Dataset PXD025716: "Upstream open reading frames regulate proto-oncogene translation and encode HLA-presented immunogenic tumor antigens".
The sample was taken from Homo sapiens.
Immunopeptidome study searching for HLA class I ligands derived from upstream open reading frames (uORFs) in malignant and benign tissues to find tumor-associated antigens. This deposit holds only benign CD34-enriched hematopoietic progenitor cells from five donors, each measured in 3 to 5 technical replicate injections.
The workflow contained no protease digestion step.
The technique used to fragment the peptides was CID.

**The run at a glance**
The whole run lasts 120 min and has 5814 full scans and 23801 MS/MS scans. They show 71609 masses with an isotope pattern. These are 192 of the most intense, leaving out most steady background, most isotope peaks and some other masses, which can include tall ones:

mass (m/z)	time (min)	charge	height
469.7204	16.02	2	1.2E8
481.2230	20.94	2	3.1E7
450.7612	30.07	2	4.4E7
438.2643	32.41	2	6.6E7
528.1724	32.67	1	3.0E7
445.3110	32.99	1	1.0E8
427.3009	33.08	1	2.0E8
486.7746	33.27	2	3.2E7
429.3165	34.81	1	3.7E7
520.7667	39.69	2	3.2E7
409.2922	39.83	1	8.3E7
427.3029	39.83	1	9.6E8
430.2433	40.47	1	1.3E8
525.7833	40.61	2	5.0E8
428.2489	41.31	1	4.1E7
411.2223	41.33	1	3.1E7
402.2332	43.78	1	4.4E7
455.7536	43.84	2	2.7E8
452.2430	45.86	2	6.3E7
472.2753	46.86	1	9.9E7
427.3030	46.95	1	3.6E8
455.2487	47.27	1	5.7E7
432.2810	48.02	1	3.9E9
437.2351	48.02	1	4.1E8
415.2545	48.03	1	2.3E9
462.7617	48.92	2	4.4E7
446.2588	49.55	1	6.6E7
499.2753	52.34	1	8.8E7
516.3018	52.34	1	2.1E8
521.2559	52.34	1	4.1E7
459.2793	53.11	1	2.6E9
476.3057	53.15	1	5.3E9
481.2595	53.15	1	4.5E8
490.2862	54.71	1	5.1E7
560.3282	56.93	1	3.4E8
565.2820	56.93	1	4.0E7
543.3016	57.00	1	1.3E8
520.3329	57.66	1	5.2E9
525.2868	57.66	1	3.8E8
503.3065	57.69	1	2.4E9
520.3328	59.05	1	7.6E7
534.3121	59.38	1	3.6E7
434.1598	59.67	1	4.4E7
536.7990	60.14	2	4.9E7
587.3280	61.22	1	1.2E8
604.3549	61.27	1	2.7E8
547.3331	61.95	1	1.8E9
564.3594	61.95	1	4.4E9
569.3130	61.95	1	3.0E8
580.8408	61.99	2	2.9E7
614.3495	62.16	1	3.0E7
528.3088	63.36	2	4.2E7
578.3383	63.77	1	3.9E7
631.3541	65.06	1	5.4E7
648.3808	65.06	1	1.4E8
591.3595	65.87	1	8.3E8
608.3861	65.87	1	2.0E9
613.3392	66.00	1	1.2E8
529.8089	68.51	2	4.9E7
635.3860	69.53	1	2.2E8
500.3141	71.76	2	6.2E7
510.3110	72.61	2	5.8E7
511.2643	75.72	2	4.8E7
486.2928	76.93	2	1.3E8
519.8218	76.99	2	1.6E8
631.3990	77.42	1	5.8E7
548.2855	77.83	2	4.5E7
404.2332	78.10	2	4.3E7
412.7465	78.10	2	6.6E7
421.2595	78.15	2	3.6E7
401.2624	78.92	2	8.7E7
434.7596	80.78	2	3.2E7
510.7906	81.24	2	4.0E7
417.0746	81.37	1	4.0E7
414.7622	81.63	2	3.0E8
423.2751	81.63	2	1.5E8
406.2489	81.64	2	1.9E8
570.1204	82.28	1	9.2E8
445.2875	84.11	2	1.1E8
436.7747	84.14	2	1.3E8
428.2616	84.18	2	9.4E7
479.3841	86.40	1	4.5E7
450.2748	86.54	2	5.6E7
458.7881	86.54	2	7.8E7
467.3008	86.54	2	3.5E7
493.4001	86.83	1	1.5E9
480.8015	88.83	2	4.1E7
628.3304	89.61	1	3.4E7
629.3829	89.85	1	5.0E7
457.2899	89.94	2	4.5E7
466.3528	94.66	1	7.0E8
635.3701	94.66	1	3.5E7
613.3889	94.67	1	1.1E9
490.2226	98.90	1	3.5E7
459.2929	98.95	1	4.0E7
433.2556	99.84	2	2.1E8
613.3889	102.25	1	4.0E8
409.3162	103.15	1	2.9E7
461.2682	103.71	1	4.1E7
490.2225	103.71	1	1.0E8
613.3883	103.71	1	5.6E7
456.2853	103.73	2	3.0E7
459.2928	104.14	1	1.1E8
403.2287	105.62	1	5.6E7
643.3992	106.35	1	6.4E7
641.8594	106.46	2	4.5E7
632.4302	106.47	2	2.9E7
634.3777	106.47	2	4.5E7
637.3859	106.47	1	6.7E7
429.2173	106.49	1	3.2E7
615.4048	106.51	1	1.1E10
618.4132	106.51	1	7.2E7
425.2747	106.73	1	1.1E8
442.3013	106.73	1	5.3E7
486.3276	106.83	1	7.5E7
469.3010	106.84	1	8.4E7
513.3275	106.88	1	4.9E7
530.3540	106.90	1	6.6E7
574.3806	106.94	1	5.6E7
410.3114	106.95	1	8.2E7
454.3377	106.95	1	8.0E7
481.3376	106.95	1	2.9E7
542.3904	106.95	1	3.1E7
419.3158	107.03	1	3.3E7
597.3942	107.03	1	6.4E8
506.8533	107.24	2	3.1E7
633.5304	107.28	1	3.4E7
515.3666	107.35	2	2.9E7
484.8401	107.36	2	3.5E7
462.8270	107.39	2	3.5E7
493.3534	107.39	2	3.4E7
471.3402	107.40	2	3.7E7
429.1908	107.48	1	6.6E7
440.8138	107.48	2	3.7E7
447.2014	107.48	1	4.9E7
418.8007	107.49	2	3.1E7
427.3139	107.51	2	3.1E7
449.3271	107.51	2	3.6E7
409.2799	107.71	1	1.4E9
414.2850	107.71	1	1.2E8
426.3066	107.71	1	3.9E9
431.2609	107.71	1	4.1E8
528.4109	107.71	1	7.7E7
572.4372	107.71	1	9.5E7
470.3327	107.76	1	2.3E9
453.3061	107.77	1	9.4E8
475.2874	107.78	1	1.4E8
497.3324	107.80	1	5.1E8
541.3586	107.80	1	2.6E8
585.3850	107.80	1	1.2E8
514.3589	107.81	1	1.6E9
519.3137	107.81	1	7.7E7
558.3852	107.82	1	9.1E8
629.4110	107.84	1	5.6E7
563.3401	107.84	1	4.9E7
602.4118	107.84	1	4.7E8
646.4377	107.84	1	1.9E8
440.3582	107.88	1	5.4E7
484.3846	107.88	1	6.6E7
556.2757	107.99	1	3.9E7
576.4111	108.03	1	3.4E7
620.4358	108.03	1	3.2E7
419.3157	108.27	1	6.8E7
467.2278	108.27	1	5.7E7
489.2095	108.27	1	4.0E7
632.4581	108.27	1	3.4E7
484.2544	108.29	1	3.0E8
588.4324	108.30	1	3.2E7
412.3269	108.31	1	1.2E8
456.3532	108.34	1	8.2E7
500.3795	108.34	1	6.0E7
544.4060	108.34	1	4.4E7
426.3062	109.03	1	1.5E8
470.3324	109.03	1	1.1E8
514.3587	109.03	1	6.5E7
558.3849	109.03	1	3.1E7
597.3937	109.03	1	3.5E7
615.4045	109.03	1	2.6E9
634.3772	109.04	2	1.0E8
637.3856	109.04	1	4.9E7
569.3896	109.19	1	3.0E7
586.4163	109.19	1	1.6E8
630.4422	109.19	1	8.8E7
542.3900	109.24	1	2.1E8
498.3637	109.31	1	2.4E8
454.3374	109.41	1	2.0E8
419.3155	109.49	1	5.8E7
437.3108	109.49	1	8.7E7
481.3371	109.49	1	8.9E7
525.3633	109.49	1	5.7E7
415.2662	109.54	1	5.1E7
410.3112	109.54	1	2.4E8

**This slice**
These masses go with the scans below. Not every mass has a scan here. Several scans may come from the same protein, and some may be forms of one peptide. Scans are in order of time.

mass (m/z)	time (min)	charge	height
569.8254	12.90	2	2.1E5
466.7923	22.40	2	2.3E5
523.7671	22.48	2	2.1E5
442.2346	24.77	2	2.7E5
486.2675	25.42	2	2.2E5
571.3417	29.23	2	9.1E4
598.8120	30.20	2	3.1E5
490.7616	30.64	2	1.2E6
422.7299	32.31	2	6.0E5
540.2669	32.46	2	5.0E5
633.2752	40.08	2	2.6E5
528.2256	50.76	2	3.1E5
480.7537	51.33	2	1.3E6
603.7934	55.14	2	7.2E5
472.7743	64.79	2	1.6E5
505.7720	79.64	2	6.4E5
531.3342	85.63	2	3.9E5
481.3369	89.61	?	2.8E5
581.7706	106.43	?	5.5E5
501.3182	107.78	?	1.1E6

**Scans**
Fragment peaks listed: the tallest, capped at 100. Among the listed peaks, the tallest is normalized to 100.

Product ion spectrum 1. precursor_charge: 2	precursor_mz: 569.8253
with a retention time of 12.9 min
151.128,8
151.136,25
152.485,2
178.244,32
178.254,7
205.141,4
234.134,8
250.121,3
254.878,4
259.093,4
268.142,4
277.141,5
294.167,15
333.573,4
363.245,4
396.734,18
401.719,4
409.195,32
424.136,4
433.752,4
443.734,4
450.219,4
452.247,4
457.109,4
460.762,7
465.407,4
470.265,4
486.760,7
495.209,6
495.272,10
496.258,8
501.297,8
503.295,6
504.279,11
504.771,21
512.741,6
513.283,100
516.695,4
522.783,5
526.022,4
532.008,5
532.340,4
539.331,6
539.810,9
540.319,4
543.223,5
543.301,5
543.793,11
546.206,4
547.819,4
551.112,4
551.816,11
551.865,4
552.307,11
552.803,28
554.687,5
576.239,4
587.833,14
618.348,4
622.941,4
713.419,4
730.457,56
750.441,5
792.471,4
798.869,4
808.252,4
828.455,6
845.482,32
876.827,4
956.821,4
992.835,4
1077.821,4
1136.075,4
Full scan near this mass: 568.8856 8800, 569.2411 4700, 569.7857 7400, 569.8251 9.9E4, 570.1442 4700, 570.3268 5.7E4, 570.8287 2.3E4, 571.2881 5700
Likeliest peptide: HRDKVRQSL
Assignment confidence: 99%
Matched peaks: 277.141 (b2-NH3+); 294.167 (b2+); 396.734 (b6++); 409.195 (b3+); 452.247 (b7-NH3++); 460.762 (b7++); 495.272 (b8-H2O++); 501.297 (y8++); 503.295 (y4+); 504.279 (b8++); 618.348 (b5-H2O+); 730.457 (y6+); 828.455 (y7-NH3+); 845.482 (y7+)

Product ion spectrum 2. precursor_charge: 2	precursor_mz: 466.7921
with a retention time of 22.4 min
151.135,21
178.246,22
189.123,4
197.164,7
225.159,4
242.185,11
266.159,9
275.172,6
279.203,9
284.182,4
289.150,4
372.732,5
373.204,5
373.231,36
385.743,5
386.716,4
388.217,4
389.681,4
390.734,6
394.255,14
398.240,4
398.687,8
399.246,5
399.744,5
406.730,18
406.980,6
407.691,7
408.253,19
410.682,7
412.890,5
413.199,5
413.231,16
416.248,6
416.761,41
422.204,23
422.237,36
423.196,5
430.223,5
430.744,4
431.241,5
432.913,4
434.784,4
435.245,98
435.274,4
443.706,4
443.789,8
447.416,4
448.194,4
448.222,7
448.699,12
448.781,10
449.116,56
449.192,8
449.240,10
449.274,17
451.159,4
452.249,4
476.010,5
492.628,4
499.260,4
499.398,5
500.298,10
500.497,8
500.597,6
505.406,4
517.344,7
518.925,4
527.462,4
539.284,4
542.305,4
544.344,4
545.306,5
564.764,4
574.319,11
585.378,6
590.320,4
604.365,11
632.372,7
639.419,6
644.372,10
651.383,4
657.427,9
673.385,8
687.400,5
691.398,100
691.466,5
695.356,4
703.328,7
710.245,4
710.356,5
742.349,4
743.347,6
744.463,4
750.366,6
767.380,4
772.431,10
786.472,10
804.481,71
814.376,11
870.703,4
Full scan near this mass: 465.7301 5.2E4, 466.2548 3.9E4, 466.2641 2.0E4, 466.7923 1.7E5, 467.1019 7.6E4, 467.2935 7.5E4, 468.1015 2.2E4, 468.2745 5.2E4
Likeliest peptide: KLSSKLSAV
Assignment confidence: 99%
Matched peaks: 189.123 (y2+); 225.159 (b2-NH3+); 242.185 (b2+); 372.732 (b7++); 398.240 (b4-H2O+); 399.246 (b8-H2O++); 408.253 (b8++); 416.248 (b4+); 544.344 (b5+); 604.365 (y6+); 639.419 (b6-H2O+); 657.427 (b6+); 673.385 (y7-H2O+); 691.398 (y7+); 744.463 (b7+); 786.472 (y8-H2O+); 804.481 (y8+)
Another precursor seems to contribute: SRTSIVQAA (2+), giving 289.150 (y3+); 388.217 (y4+); 545.306 (b5+); 644.372 (b6+); 772.431 (b7+)

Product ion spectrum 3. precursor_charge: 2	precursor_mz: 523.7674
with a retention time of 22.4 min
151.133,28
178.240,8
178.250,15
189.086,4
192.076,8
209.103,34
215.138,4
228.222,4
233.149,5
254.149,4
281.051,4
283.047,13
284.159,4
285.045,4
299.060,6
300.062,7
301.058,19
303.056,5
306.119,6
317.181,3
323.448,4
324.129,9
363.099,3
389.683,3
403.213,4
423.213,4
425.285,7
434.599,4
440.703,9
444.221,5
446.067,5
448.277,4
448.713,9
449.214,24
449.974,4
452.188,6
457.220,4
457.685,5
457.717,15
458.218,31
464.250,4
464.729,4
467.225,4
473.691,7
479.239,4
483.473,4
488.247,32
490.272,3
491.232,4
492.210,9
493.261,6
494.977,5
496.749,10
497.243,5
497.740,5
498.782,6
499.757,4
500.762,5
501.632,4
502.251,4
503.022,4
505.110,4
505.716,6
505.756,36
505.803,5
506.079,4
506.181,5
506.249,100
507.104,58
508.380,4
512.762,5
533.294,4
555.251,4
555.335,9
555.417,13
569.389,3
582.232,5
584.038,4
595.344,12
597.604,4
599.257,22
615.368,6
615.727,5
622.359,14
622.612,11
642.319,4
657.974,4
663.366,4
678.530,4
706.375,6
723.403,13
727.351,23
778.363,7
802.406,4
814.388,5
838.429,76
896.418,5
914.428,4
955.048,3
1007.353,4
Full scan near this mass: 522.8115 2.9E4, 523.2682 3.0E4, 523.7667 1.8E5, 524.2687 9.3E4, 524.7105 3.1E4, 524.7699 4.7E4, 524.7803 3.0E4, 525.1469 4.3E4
Likeliest peptide: AHDQFKSTL
Assignment confidence: 99%
Matched peaks: 209.103 (b2+); 215.138 (y2-H2O+); 233.149 (y2+); 306.119 (b3-H2O+); 317.181 (int. KST); 324.129 (b3+); 448.277 (y4+); 449.214 (b8-H2O++); 452.188 (b4+); 458.218 (b8++); 464.250 (int. FKST); 479.239 (y8-H2O++); 488.247 (y8++); 582.232 (b5-NH3+); 595.344 (y5+); 599.257 (b5+); 706.375 (y6-NH3+); 723.403 (y6+); 727.351 (b6+); 814.388 (b7+); 838.429 (y7+)

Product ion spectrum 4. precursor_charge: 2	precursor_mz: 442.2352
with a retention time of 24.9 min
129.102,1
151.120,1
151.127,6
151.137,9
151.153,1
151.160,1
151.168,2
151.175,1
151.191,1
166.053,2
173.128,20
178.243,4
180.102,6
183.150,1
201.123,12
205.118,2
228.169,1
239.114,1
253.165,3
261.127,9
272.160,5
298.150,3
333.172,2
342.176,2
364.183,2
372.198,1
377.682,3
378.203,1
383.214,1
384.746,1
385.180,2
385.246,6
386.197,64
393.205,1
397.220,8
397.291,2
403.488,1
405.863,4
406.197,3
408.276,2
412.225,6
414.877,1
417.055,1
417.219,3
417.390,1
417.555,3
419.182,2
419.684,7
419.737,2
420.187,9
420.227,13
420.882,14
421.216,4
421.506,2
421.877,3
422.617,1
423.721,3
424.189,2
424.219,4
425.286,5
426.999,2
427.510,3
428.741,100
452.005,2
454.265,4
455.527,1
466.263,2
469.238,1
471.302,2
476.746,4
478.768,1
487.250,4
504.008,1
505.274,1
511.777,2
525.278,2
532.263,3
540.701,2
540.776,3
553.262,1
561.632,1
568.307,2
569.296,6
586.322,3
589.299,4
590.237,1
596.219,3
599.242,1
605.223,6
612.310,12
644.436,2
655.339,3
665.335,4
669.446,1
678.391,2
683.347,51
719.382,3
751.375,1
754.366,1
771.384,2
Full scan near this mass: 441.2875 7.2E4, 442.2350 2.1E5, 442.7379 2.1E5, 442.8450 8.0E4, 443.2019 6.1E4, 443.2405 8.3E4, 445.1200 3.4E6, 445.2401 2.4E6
Likeliest peptide: SLASQVHAA
Assignment confidence: 99%
Matched peaks: 173.128 (a2+); 201.123 (b2+); 272.160 (b3+); 298.150 (y3+); 333.172 (y7-H2O++); 342.176 (y7++); 397.220 (y4+); 469.238 (b5-H2O+); 487.250 (b5+); 525.278 (y5+); 568.307 (b6-H2O+); 569.296 (b6-NH3+); 586.322 (b6+); 612.310 (y6+); 665.335 (y7-H2O+); 683.347 (y7+)

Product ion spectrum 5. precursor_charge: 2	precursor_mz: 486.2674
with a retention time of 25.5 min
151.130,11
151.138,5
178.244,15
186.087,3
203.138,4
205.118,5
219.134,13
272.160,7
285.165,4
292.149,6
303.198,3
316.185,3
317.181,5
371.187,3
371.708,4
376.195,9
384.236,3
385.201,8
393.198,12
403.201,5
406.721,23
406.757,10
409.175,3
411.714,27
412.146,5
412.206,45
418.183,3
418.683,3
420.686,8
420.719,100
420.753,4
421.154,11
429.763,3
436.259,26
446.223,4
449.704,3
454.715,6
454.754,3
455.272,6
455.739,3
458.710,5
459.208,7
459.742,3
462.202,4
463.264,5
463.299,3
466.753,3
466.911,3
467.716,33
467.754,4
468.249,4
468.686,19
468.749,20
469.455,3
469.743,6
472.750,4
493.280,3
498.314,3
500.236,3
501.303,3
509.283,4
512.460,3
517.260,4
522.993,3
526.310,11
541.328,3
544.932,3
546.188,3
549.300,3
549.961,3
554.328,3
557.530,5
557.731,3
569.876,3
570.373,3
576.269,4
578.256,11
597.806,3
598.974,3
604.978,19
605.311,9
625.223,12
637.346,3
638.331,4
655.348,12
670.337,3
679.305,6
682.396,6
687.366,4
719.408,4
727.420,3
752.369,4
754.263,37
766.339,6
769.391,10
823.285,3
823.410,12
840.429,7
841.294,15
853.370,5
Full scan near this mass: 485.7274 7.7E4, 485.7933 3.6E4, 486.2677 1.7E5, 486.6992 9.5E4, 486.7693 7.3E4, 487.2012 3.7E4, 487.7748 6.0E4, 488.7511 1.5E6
Likeliest peptide: QRVAAENAL
Assignment confidence: 99%
Matched peaks: 203.138 (y2+); 219.134 (b4-H2O++); 285.165 (b2+); 317.181 (y3+); 376.195 (b7-H2O++); 384.236 (b3+); 385.201 (b7++); 411.714 (b8-H2O++); 412.206 (b8-NH3++); 420.719 (b8++); 446.223 (y4+); 455.272 (b4+); 498.314 (a5+); 500.236 (y5-NH3+); 509.283 (b5-NH3+); 517.260 (y5+); 526.310 (b5+); 637.346 (b6-H2O+); 638.331 (b6-NH3+); 655.348 (b6+); 670.337 (y7-NH3+); 687.366 (y7+); 752.369 (b7-NH3+); 769.391 (b7+); 823.410 (b8-NH3+); 840.429 (b8+)

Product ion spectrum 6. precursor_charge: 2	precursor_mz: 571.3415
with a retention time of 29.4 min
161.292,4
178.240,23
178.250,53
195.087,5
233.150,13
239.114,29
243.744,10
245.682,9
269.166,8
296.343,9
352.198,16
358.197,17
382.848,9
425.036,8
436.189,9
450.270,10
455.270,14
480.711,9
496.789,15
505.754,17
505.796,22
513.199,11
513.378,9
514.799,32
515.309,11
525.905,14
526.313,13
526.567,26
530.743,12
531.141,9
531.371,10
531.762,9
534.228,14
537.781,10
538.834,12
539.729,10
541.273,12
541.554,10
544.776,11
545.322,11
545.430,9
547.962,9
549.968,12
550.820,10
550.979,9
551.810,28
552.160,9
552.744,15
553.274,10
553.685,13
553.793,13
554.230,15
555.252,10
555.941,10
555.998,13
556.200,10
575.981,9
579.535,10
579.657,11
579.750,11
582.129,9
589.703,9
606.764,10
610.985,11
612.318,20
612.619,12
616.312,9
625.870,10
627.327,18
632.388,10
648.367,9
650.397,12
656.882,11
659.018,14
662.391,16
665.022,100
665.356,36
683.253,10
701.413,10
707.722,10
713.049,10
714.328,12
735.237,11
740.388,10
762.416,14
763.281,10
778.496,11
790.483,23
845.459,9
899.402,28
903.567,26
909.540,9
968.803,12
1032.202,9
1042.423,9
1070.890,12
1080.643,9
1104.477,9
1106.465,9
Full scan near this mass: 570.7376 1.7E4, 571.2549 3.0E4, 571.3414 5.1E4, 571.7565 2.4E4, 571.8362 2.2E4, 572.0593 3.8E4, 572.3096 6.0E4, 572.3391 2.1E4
Likeliest peptide: THLKAVKMTL
Assignment confidence: 99%
Matched peaks: 233.150 (y2+); 239.114 (b2+); 352.198 (b3+); 455.270 (b8++); 496.789 (b9-H2O++); 505.796 (b9++); 632.388 (b6-H2O+); 650.397 (b6+); 662.391 (y6+); 778.496 (b7+); 790.483 (y7+); 903.567 (y8+); 909.540 (b8+)

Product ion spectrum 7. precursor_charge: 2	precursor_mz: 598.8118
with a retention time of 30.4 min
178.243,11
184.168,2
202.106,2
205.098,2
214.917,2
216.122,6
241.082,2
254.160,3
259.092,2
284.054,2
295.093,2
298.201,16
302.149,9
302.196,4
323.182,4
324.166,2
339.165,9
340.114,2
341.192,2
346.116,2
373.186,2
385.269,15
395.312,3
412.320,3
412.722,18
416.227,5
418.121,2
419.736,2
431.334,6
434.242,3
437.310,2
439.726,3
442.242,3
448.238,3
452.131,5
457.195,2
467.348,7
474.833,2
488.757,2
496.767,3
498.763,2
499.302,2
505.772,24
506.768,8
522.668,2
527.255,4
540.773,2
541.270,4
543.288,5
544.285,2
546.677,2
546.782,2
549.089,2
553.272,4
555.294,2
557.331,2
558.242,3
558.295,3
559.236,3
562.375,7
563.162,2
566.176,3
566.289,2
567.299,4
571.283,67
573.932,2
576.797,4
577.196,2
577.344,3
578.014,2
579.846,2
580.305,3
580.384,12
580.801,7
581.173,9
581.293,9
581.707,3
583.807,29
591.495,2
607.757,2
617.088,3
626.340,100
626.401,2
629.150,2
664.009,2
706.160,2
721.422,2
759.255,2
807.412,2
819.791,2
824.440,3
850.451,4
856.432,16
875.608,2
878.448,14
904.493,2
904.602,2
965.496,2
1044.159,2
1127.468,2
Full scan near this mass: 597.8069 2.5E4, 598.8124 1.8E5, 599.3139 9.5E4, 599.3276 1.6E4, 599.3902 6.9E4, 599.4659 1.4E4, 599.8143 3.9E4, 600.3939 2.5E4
Likeliest peptide: no reliable match

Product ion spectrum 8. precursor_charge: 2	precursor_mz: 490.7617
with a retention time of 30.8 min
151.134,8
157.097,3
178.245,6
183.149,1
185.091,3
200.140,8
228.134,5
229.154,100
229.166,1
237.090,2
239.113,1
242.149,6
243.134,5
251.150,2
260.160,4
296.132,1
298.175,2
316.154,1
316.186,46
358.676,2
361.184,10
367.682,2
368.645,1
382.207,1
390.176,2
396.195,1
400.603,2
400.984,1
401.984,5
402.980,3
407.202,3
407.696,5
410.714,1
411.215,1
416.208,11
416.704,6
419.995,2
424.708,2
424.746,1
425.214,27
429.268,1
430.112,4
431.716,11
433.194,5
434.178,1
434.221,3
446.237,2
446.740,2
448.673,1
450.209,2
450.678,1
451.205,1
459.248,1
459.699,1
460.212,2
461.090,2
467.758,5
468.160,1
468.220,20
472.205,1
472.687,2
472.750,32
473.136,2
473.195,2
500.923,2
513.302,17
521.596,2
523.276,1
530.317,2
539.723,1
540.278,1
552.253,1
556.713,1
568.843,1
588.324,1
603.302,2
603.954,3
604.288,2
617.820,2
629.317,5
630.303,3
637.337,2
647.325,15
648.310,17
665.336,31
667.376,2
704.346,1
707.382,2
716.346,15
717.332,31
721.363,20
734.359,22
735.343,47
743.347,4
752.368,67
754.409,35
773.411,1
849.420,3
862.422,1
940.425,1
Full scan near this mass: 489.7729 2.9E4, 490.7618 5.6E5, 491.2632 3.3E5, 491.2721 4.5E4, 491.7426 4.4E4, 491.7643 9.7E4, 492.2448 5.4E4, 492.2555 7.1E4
Likeliest peptide: QGQHTISPL
Assignment confidence: 99%
Matched peaks: 157.097 (int. SP-CO); 185.091 (int. SP); 229.154 (y2+); 239.113 (int. HT); 296.132 (b3-H2O+); 298.175 (y3-H2O+); 316.186 (y3+); 367.682 (b7-H2O++); 416.208 (b8-H2O++); 416.704 (b8-NH3++); 425.214 (b8++); 429.268 (y4+); 433.194 (b4-H2O+); 434.178 (b4-NH3+); 451.205 (b4+); 530.317 (y5+); 552.253 (b5+); 637.337 (a6+); 647.325 (b6-H2O+); 648.310 (b6-NH3+); 665.336 (b6+); 667.376 (y6+); 734.359 (b7-H2O+); 735.343 (b7-NH3+); 752.368 (b7+); 849.420 (b8+)

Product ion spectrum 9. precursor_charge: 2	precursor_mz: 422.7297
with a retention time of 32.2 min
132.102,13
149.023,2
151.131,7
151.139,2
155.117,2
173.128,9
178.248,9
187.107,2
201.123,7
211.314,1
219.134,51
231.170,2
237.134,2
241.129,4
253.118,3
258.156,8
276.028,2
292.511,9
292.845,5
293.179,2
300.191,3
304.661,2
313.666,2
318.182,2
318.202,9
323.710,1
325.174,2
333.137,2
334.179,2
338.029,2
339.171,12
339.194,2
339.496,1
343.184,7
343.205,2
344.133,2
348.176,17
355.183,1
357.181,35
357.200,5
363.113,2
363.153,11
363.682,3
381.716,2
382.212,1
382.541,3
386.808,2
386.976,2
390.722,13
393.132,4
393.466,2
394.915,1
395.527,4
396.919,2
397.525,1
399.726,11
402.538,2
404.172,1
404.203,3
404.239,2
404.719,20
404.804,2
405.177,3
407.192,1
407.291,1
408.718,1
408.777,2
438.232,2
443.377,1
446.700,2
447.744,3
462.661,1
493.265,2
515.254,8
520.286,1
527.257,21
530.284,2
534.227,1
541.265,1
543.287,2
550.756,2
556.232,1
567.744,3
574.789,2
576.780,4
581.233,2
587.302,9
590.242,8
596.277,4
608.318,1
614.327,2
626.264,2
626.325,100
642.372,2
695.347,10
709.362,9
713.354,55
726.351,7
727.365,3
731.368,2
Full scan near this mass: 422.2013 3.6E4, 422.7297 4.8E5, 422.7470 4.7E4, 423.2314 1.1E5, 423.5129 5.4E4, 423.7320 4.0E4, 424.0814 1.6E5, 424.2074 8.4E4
Likeliest peptide: TRGPDVSL
Assignment confidence: 99%
Matched peaks: 132.102 (y1+); 187.107 (int. VS); 201.123 (y2-H2O+); 219.134 (y2+); 241.129 (b2-NH3+); 258.156 (b2+); 300.191 (y3-H2O+); 304.661 (b6-H2O++); 313.666 (b6++); 318.202 (y3+); 348.176 (b7-H2O++); 357.181 (b7++); 527.257 (b5+); 530.284 (y5+); 587.302 (y6+); 608.318 (b6-H2O+); 626.325 (b6+); 695.347 (b7-H2O+); 713.354 (b7+)

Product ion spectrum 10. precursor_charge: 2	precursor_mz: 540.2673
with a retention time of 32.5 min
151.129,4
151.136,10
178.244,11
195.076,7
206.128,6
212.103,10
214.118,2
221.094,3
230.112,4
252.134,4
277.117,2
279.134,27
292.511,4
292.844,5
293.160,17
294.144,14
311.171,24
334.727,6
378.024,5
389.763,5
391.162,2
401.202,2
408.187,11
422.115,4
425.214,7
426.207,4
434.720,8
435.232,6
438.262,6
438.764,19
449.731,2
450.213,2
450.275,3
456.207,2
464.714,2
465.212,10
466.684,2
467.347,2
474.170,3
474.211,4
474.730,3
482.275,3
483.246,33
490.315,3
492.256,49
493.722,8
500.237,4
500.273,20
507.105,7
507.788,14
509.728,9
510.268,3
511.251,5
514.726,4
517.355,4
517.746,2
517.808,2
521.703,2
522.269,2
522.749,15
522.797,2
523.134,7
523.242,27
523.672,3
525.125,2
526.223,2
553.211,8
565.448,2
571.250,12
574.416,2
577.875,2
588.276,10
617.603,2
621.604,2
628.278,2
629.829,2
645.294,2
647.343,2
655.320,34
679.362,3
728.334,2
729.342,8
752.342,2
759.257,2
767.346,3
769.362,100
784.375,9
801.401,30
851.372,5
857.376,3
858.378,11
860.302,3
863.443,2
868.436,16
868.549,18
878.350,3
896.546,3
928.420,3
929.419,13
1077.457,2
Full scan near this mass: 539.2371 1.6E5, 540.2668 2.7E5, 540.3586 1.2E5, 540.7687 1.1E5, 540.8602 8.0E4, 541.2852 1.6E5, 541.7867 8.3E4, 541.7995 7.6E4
Likeliest peptide: NPVNYGRPY
Assignment confidence: 99%
Matched peaks: 195.076 (b2-NH3+); 212.103 (b2+); 214.118 (int. VN); 279.134 (y2+); 293.160 (b3-H2O+); 294.144 (b3-NH3+); 311.171 (b3+); 401.202 (b7++); 408.187 (b4-NH3+); 425.214 (b4+); 426.207 (y7-NH3++); 434.720 (y7++); 435.232 (y3+); 449.731 (b8++); 474.730 (y8-NH3++); 483.246 (y8++); 492.256 (y4+); 571.250 (b5-NH3+); 588.276 (b5+); 628.278 (b6-NH3+); 645.294 (b6+); 655.320 (y5+); 752.342 (y6-NH3+); 769.362 (y6+); 784.375 (b7-NH3+); 801.401 (b7+); 868.436 (y7+)

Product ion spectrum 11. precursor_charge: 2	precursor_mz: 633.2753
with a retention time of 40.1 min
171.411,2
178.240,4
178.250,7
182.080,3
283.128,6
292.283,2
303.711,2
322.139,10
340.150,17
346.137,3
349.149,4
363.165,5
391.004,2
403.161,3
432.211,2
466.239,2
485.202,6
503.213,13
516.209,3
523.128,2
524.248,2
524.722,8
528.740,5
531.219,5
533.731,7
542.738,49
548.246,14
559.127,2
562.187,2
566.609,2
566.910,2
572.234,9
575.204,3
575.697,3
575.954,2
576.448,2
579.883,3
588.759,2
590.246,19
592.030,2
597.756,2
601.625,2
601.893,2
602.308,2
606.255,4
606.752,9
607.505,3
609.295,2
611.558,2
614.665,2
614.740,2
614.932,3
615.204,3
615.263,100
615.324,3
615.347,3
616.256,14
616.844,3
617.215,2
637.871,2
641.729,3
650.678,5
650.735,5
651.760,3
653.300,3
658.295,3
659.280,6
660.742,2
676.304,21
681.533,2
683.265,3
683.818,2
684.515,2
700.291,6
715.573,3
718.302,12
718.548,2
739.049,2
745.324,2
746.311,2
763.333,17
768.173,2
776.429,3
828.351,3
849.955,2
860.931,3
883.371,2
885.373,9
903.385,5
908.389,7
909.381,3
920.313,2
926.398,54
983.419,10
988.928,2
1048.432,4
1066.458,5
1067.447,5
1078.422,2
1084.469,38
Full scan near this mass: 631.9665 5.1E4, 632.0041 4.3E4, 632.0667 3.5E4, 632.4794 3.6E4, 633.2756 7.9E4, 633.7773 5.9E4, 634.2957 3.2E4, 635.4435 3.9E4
Likeliest peptide: QAYGQQSYGTY
Assignment confidence: 99%
Matched peaks: 182.080 (y1+); 283.128 (y2+); 322.139 (y3-H2O+); 340.150 (y3+); 346.137 (b3-NH3+); 349.149 (int. YGQ); 363.165 (b3+); 403.161 (b4-NH3+); 485.202 (y4-H2O+); 503.213 (y4+); 531.219 (b5-NH3+); 548.246 (b5+); 572.234 (y5-H2O+); 590.246 (y5+); 658.295 (b6-H2O+); 659.280 (b6-NH3+); 676.304 (b6+); 700.291 (y6-H2O+); 718.302 (y6+); 745.324 (b7-H2O+); 746.311 (b7-NH3+); 763.333 (b7+); 828.351 (y7-H2O+); 885.373 (y8-H2O+); 903.385 (y8+); 908.389 (b8-H2O+); 909.381 (b8-NH3+); 926.398 (b8+); 983.419 (b9+); 1048.432 (y9-H2O+); 1067.447 (b10-NH3+); 1084.469 (b10+)

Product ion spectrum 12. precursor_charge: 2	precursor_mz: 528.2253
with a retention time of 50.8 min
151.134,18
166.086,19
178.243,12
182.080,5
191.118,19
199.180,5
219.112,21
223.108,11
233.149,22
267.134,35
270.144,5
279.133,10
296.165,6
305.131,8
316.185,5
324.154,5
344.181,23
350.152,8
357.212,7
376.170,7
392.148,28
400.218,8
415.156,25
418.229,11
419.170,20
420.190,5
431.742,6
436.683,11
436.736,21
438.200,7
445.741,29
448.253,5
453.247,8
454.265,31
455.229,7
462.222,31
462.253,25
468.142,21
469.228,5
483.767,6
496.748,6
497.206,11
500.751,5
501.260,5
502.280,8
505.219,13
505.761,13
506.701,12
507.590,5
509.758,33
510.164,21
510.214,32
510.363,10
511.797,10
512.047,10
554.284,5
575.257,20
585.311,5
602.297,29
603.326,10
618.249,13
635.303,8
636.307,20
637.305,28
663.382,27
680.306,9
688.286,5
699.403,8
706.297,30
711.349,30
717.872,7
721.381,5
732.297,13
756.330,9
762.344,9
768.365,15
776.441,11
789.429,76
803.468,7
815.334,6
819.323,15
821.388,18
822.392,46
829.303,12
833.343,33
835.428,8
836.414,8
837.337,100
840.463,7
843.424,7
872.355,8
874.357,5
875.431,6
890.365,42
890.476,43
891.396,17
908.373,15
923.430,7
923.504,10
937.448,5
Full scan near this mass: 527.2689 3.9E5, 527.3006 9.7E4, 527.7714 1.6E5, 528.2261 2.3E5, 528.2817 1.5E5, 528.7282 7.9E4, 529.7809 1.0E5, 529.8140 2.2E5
Likeliest peptide: FAMMHGGTGF
Assignment confidence: 99%
Matched peaks: 166.086 (y1+); 191.118 (a2+); 219.112 (b2+); 223.108 (y2+); 324.154 (y3+); 350.152 (b3+); 419.170 (y8++); 420.190 (y5-H2O+); 436.683 (b9-H2O++); 438.200 (y5+); 575.257 (y6+); 618.249 (b5+); 688.286 (y7-H2O+); 706.297 (y7+); 732.297 (b7+); 815.334 (b8-H2O+); 819.323 (y8-H2O+); 833.343 (b8+); 837.337 (y8+); 872.355 (b9-H2O+); 890.365 (b9+); 908.373 (y9+)

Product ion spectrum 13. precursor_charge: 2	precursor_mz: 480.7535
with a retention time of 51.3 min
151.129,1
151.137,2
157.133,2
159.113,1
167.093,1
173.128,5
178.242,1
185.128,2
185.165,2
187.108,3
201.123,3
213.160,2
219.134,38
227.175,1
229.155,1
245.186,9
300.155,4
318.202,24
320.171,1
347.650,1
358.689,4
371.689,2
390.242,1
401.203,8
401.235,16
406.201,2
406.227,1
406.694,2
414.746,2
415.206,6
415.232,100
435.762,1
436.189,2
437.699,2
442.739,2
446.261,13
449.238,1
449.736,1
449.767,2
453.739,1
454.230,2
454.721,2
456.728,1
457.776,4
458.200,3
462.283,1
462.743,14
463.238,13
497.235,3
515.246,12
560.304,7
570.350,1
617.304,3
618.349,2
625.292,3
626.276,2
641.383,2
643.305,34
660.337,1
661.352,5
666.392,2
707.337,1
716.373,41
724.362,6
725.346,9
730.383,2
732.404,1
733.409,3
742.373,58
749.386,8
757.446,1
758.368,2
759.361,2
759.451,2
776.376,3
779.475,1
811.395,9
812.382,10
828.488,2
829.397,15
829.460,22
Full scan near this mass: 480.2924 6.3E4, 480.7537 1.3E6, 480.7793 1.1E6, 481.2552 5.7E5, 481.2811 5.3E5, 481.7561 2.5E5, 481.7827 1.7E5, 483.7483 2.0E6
Likeliest peptide: ALDTNQVSL
Assignment confidence: 99%
Matched peaks: 157.133 (a2+); 159.113 (int. VS-CO); 185.128 (b2+); 187.108 (int. VS); 201.123 (y2-H2O+); 219.134 (y2+); 300.155 (b3+); 318.202 (y3+); 401.203 (b4+); 446.261 (y4+); 497.235 (b5-H2O+); 515.246 (b5+); 560.304 (y5+); 625.292 (b6-H2O+); 626.276 (b6-NH3+); 643.305 (b6+); 661.352 (y6+); 724.362 (b7-H2O+); 725.346 (b7-NH3+); 742.373 (b7+); 758.368 (y7-H2O+); 776.376 (y7+); 811.395 (b8-H2O+); 812.382 (b8-NH3+); 829.397 (b8+)
Another precursor seems to contribute: YRAPEVLL (2+), giving 245.186 (y2+); 320.171 (b2+); 570.350 (y5+); 617.304 (b5+); 641.383 (y6+); 716.373 (b6+); 829.460 (b7+)

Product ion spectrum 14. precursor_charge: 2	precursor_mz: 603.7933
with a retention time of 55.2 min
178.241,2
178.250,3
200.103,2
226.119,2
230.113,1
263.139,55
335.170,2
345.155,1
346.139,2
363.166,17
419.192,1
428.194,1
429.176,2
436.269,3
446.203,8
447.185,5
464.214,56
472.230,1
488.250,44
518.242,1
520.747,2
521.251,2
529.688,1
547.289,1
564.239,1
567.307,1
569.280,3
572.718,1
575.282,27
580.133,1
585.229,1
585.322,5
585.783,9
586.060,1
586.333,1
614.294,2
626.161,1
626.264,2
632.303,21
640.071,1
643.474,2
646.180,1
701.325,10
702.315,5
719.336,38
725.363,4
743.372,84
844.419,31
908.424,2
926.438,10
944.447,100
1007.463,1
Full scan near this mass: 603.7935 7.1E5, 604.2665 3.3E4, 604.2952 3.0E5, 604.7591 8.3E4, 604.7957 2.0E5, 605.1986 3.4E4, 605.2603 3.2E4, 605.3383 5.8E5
Likeliest peptide: QAYTPASPQPF
Assignment confidence: 99%
Matched peaks: 200.103 (b2+); 226.119 (int. PQ); 263.139 (y2+); 335.170 (a3+); 345.155 (b3-H2O+); 346.139 (b3-NH3+); 363.166 (b3+); 446.203 (b4-H2O+); 447.185 (b4-NH3+); 464.214 (b4+); 488.250 (y4+); 575.282 (y5+); 614.294 (b6-H2O+); 632.303 (b6+); 701.325 (b7-H2O+); 702.315 (b7-NH3+); 719.336 (b7+); 725.363 (y7-H2O+); 743.372 (y7+); 844.419 (y8+); 926.438 (b9-H2O+); 944.447 (b9+)

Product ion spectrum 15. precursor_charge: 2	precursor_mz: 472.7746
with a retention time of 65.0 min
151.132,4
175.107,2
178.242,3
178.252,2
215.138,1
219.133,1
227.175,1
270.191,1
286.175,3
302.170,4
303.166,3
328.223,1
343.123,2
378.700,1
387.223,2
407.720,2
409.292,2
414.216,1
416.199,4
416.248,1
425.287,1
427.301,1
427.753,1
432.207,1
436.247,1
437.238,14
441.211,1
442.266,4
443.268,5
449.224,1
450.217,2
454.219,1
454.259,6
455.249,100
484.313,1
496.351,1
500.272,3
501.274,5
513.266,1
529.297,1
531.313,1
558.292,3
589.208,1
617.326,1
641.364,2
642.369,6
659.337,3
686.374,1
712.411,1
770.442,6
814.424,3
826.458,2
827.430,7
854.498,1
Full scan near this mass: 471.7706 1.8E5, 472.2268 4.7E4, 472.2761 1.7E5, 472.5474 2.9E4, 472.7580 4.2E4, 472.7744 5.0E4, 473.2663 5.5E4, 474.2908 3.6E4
Likeliest peptide: TLLSNIQGV
Assignment confidence: 65%
Lower-ranked matches: TIINSLQGV, probability 25%
Matched peaks (best match): 175.107 (y2+); 215.138 (b2+); 303.166 (y3+); 328.223 (b3+); 416.248 (y4+); 513.266 (y5-NH3+); 529.297 (b5+); 617.326 (y6+); 770.442 (b7+); 826.458 (y8-NH3+)

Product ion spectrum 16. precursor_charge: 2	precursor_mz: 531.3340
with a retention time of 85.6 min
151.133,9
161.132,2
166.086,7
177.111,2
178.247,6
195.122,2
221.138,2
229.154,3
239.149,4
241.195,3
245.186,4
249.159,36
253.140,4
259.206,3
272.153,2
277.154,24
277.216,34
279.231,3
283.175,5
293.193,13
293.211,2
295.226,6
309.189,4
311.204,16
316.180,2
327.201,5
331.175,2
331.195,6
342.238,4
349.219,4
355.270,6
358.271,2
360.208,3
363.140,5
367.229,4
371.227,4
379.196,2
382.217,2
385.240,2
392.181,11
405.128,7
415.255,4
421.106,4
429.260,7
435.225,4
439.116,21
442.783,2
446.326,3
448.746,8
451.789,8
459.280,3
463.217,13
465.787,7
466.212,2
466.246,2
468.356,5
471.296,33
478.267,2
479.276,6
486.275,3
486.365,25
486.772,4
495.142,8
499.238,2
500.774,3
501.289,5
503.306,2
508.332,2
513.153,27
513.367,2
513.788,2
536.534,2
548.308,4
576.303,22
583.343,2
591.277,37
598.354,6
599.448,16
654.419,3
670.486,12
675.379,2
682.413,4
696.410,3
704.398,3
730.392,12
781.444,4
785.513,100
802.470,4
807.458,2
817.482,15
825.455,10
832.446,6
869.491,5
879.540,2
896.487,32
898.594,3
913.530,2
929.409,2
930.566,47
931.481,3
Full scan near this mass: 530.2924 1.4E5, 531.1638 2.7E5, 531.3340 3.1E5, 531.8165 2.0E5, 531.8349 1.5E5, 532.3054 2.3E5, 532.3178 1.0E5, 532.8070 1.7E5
Likeliest peptide: YLDAIKLLL
Assignment confidence: 99%
Matched peaks: 245.186 (y2+); 249.159 (a2+); 277.154 (b2+); 355.270 (int. IKL); 358.271 (y3+); 392.181 (b3+); 435.225 (a4+); 463.217 (b4+); 465.787 (b8++); 468.356 (y4-H2O+); 486.365 (y4+); 548.308 (a5+); 576.303 (b5+); 599.448 (y5+); 670.486 (y6+); 704.398 (b6+); 785.513 (y7+); 817.482 (b7+); 898.594 (y8+); 913.530 (b8-NH3+); 930.566 (b8+)

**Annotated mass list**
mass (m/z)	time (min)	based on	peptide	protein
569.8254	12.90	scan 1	HRDKVRQSL	WDR46
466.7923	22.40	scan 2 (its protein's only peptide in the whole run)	KLSSKLSAV	SNX17 (rests on one peptide)
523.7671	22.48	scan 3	AHDQFKSTL	ACTN4
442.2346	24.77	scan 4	SLASQVHAA	INVS
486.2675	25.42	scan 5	QRVAAENAL	GOLGB1
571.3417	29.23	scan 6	THLKAVKMTL	SNRPD1
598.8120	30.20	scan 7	no label	-
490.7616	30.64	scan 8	QGQHTISPL	PCBP1
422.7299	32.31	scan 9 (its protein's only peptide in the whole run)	TRGPDVSL	NEURL1B (rests on one peptide)
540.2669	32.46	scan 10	NPVNYGRPY	TSR3
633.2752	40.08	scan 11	QAYGQQSYGTY	EWSR1
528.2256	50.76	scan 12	FAMMHGGTGF	PCBP1
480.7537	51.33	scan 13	ALDTNQVSL	ZNF274
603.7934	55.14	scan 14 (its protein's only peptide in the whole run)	QAYTPASPQPF	YIPF5 (rests on one peptide)
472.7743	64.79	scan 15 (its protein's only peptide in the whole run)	TLLSNIQGV (uncertain)	PLIN2, if the peptide is right (rests on one peptide)
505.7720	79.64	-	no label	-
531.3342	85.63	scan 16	YLDAIKLLL	INVS
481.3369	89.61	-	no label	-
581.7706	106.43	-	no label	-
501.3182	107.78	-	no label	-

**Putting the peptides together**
- Scans 4 and 16: 2 peptides of Inversin (INVS, Q9Y283). These scans cover residues 13-21 and 501-509 of its 1065 residues.
- Scans 8 and 12: 2 peptides of Poly(rC)-binding protein 1 (PCBP1, Q15365). These scans cover residues 225-233 and 248-257 of its 356 residues.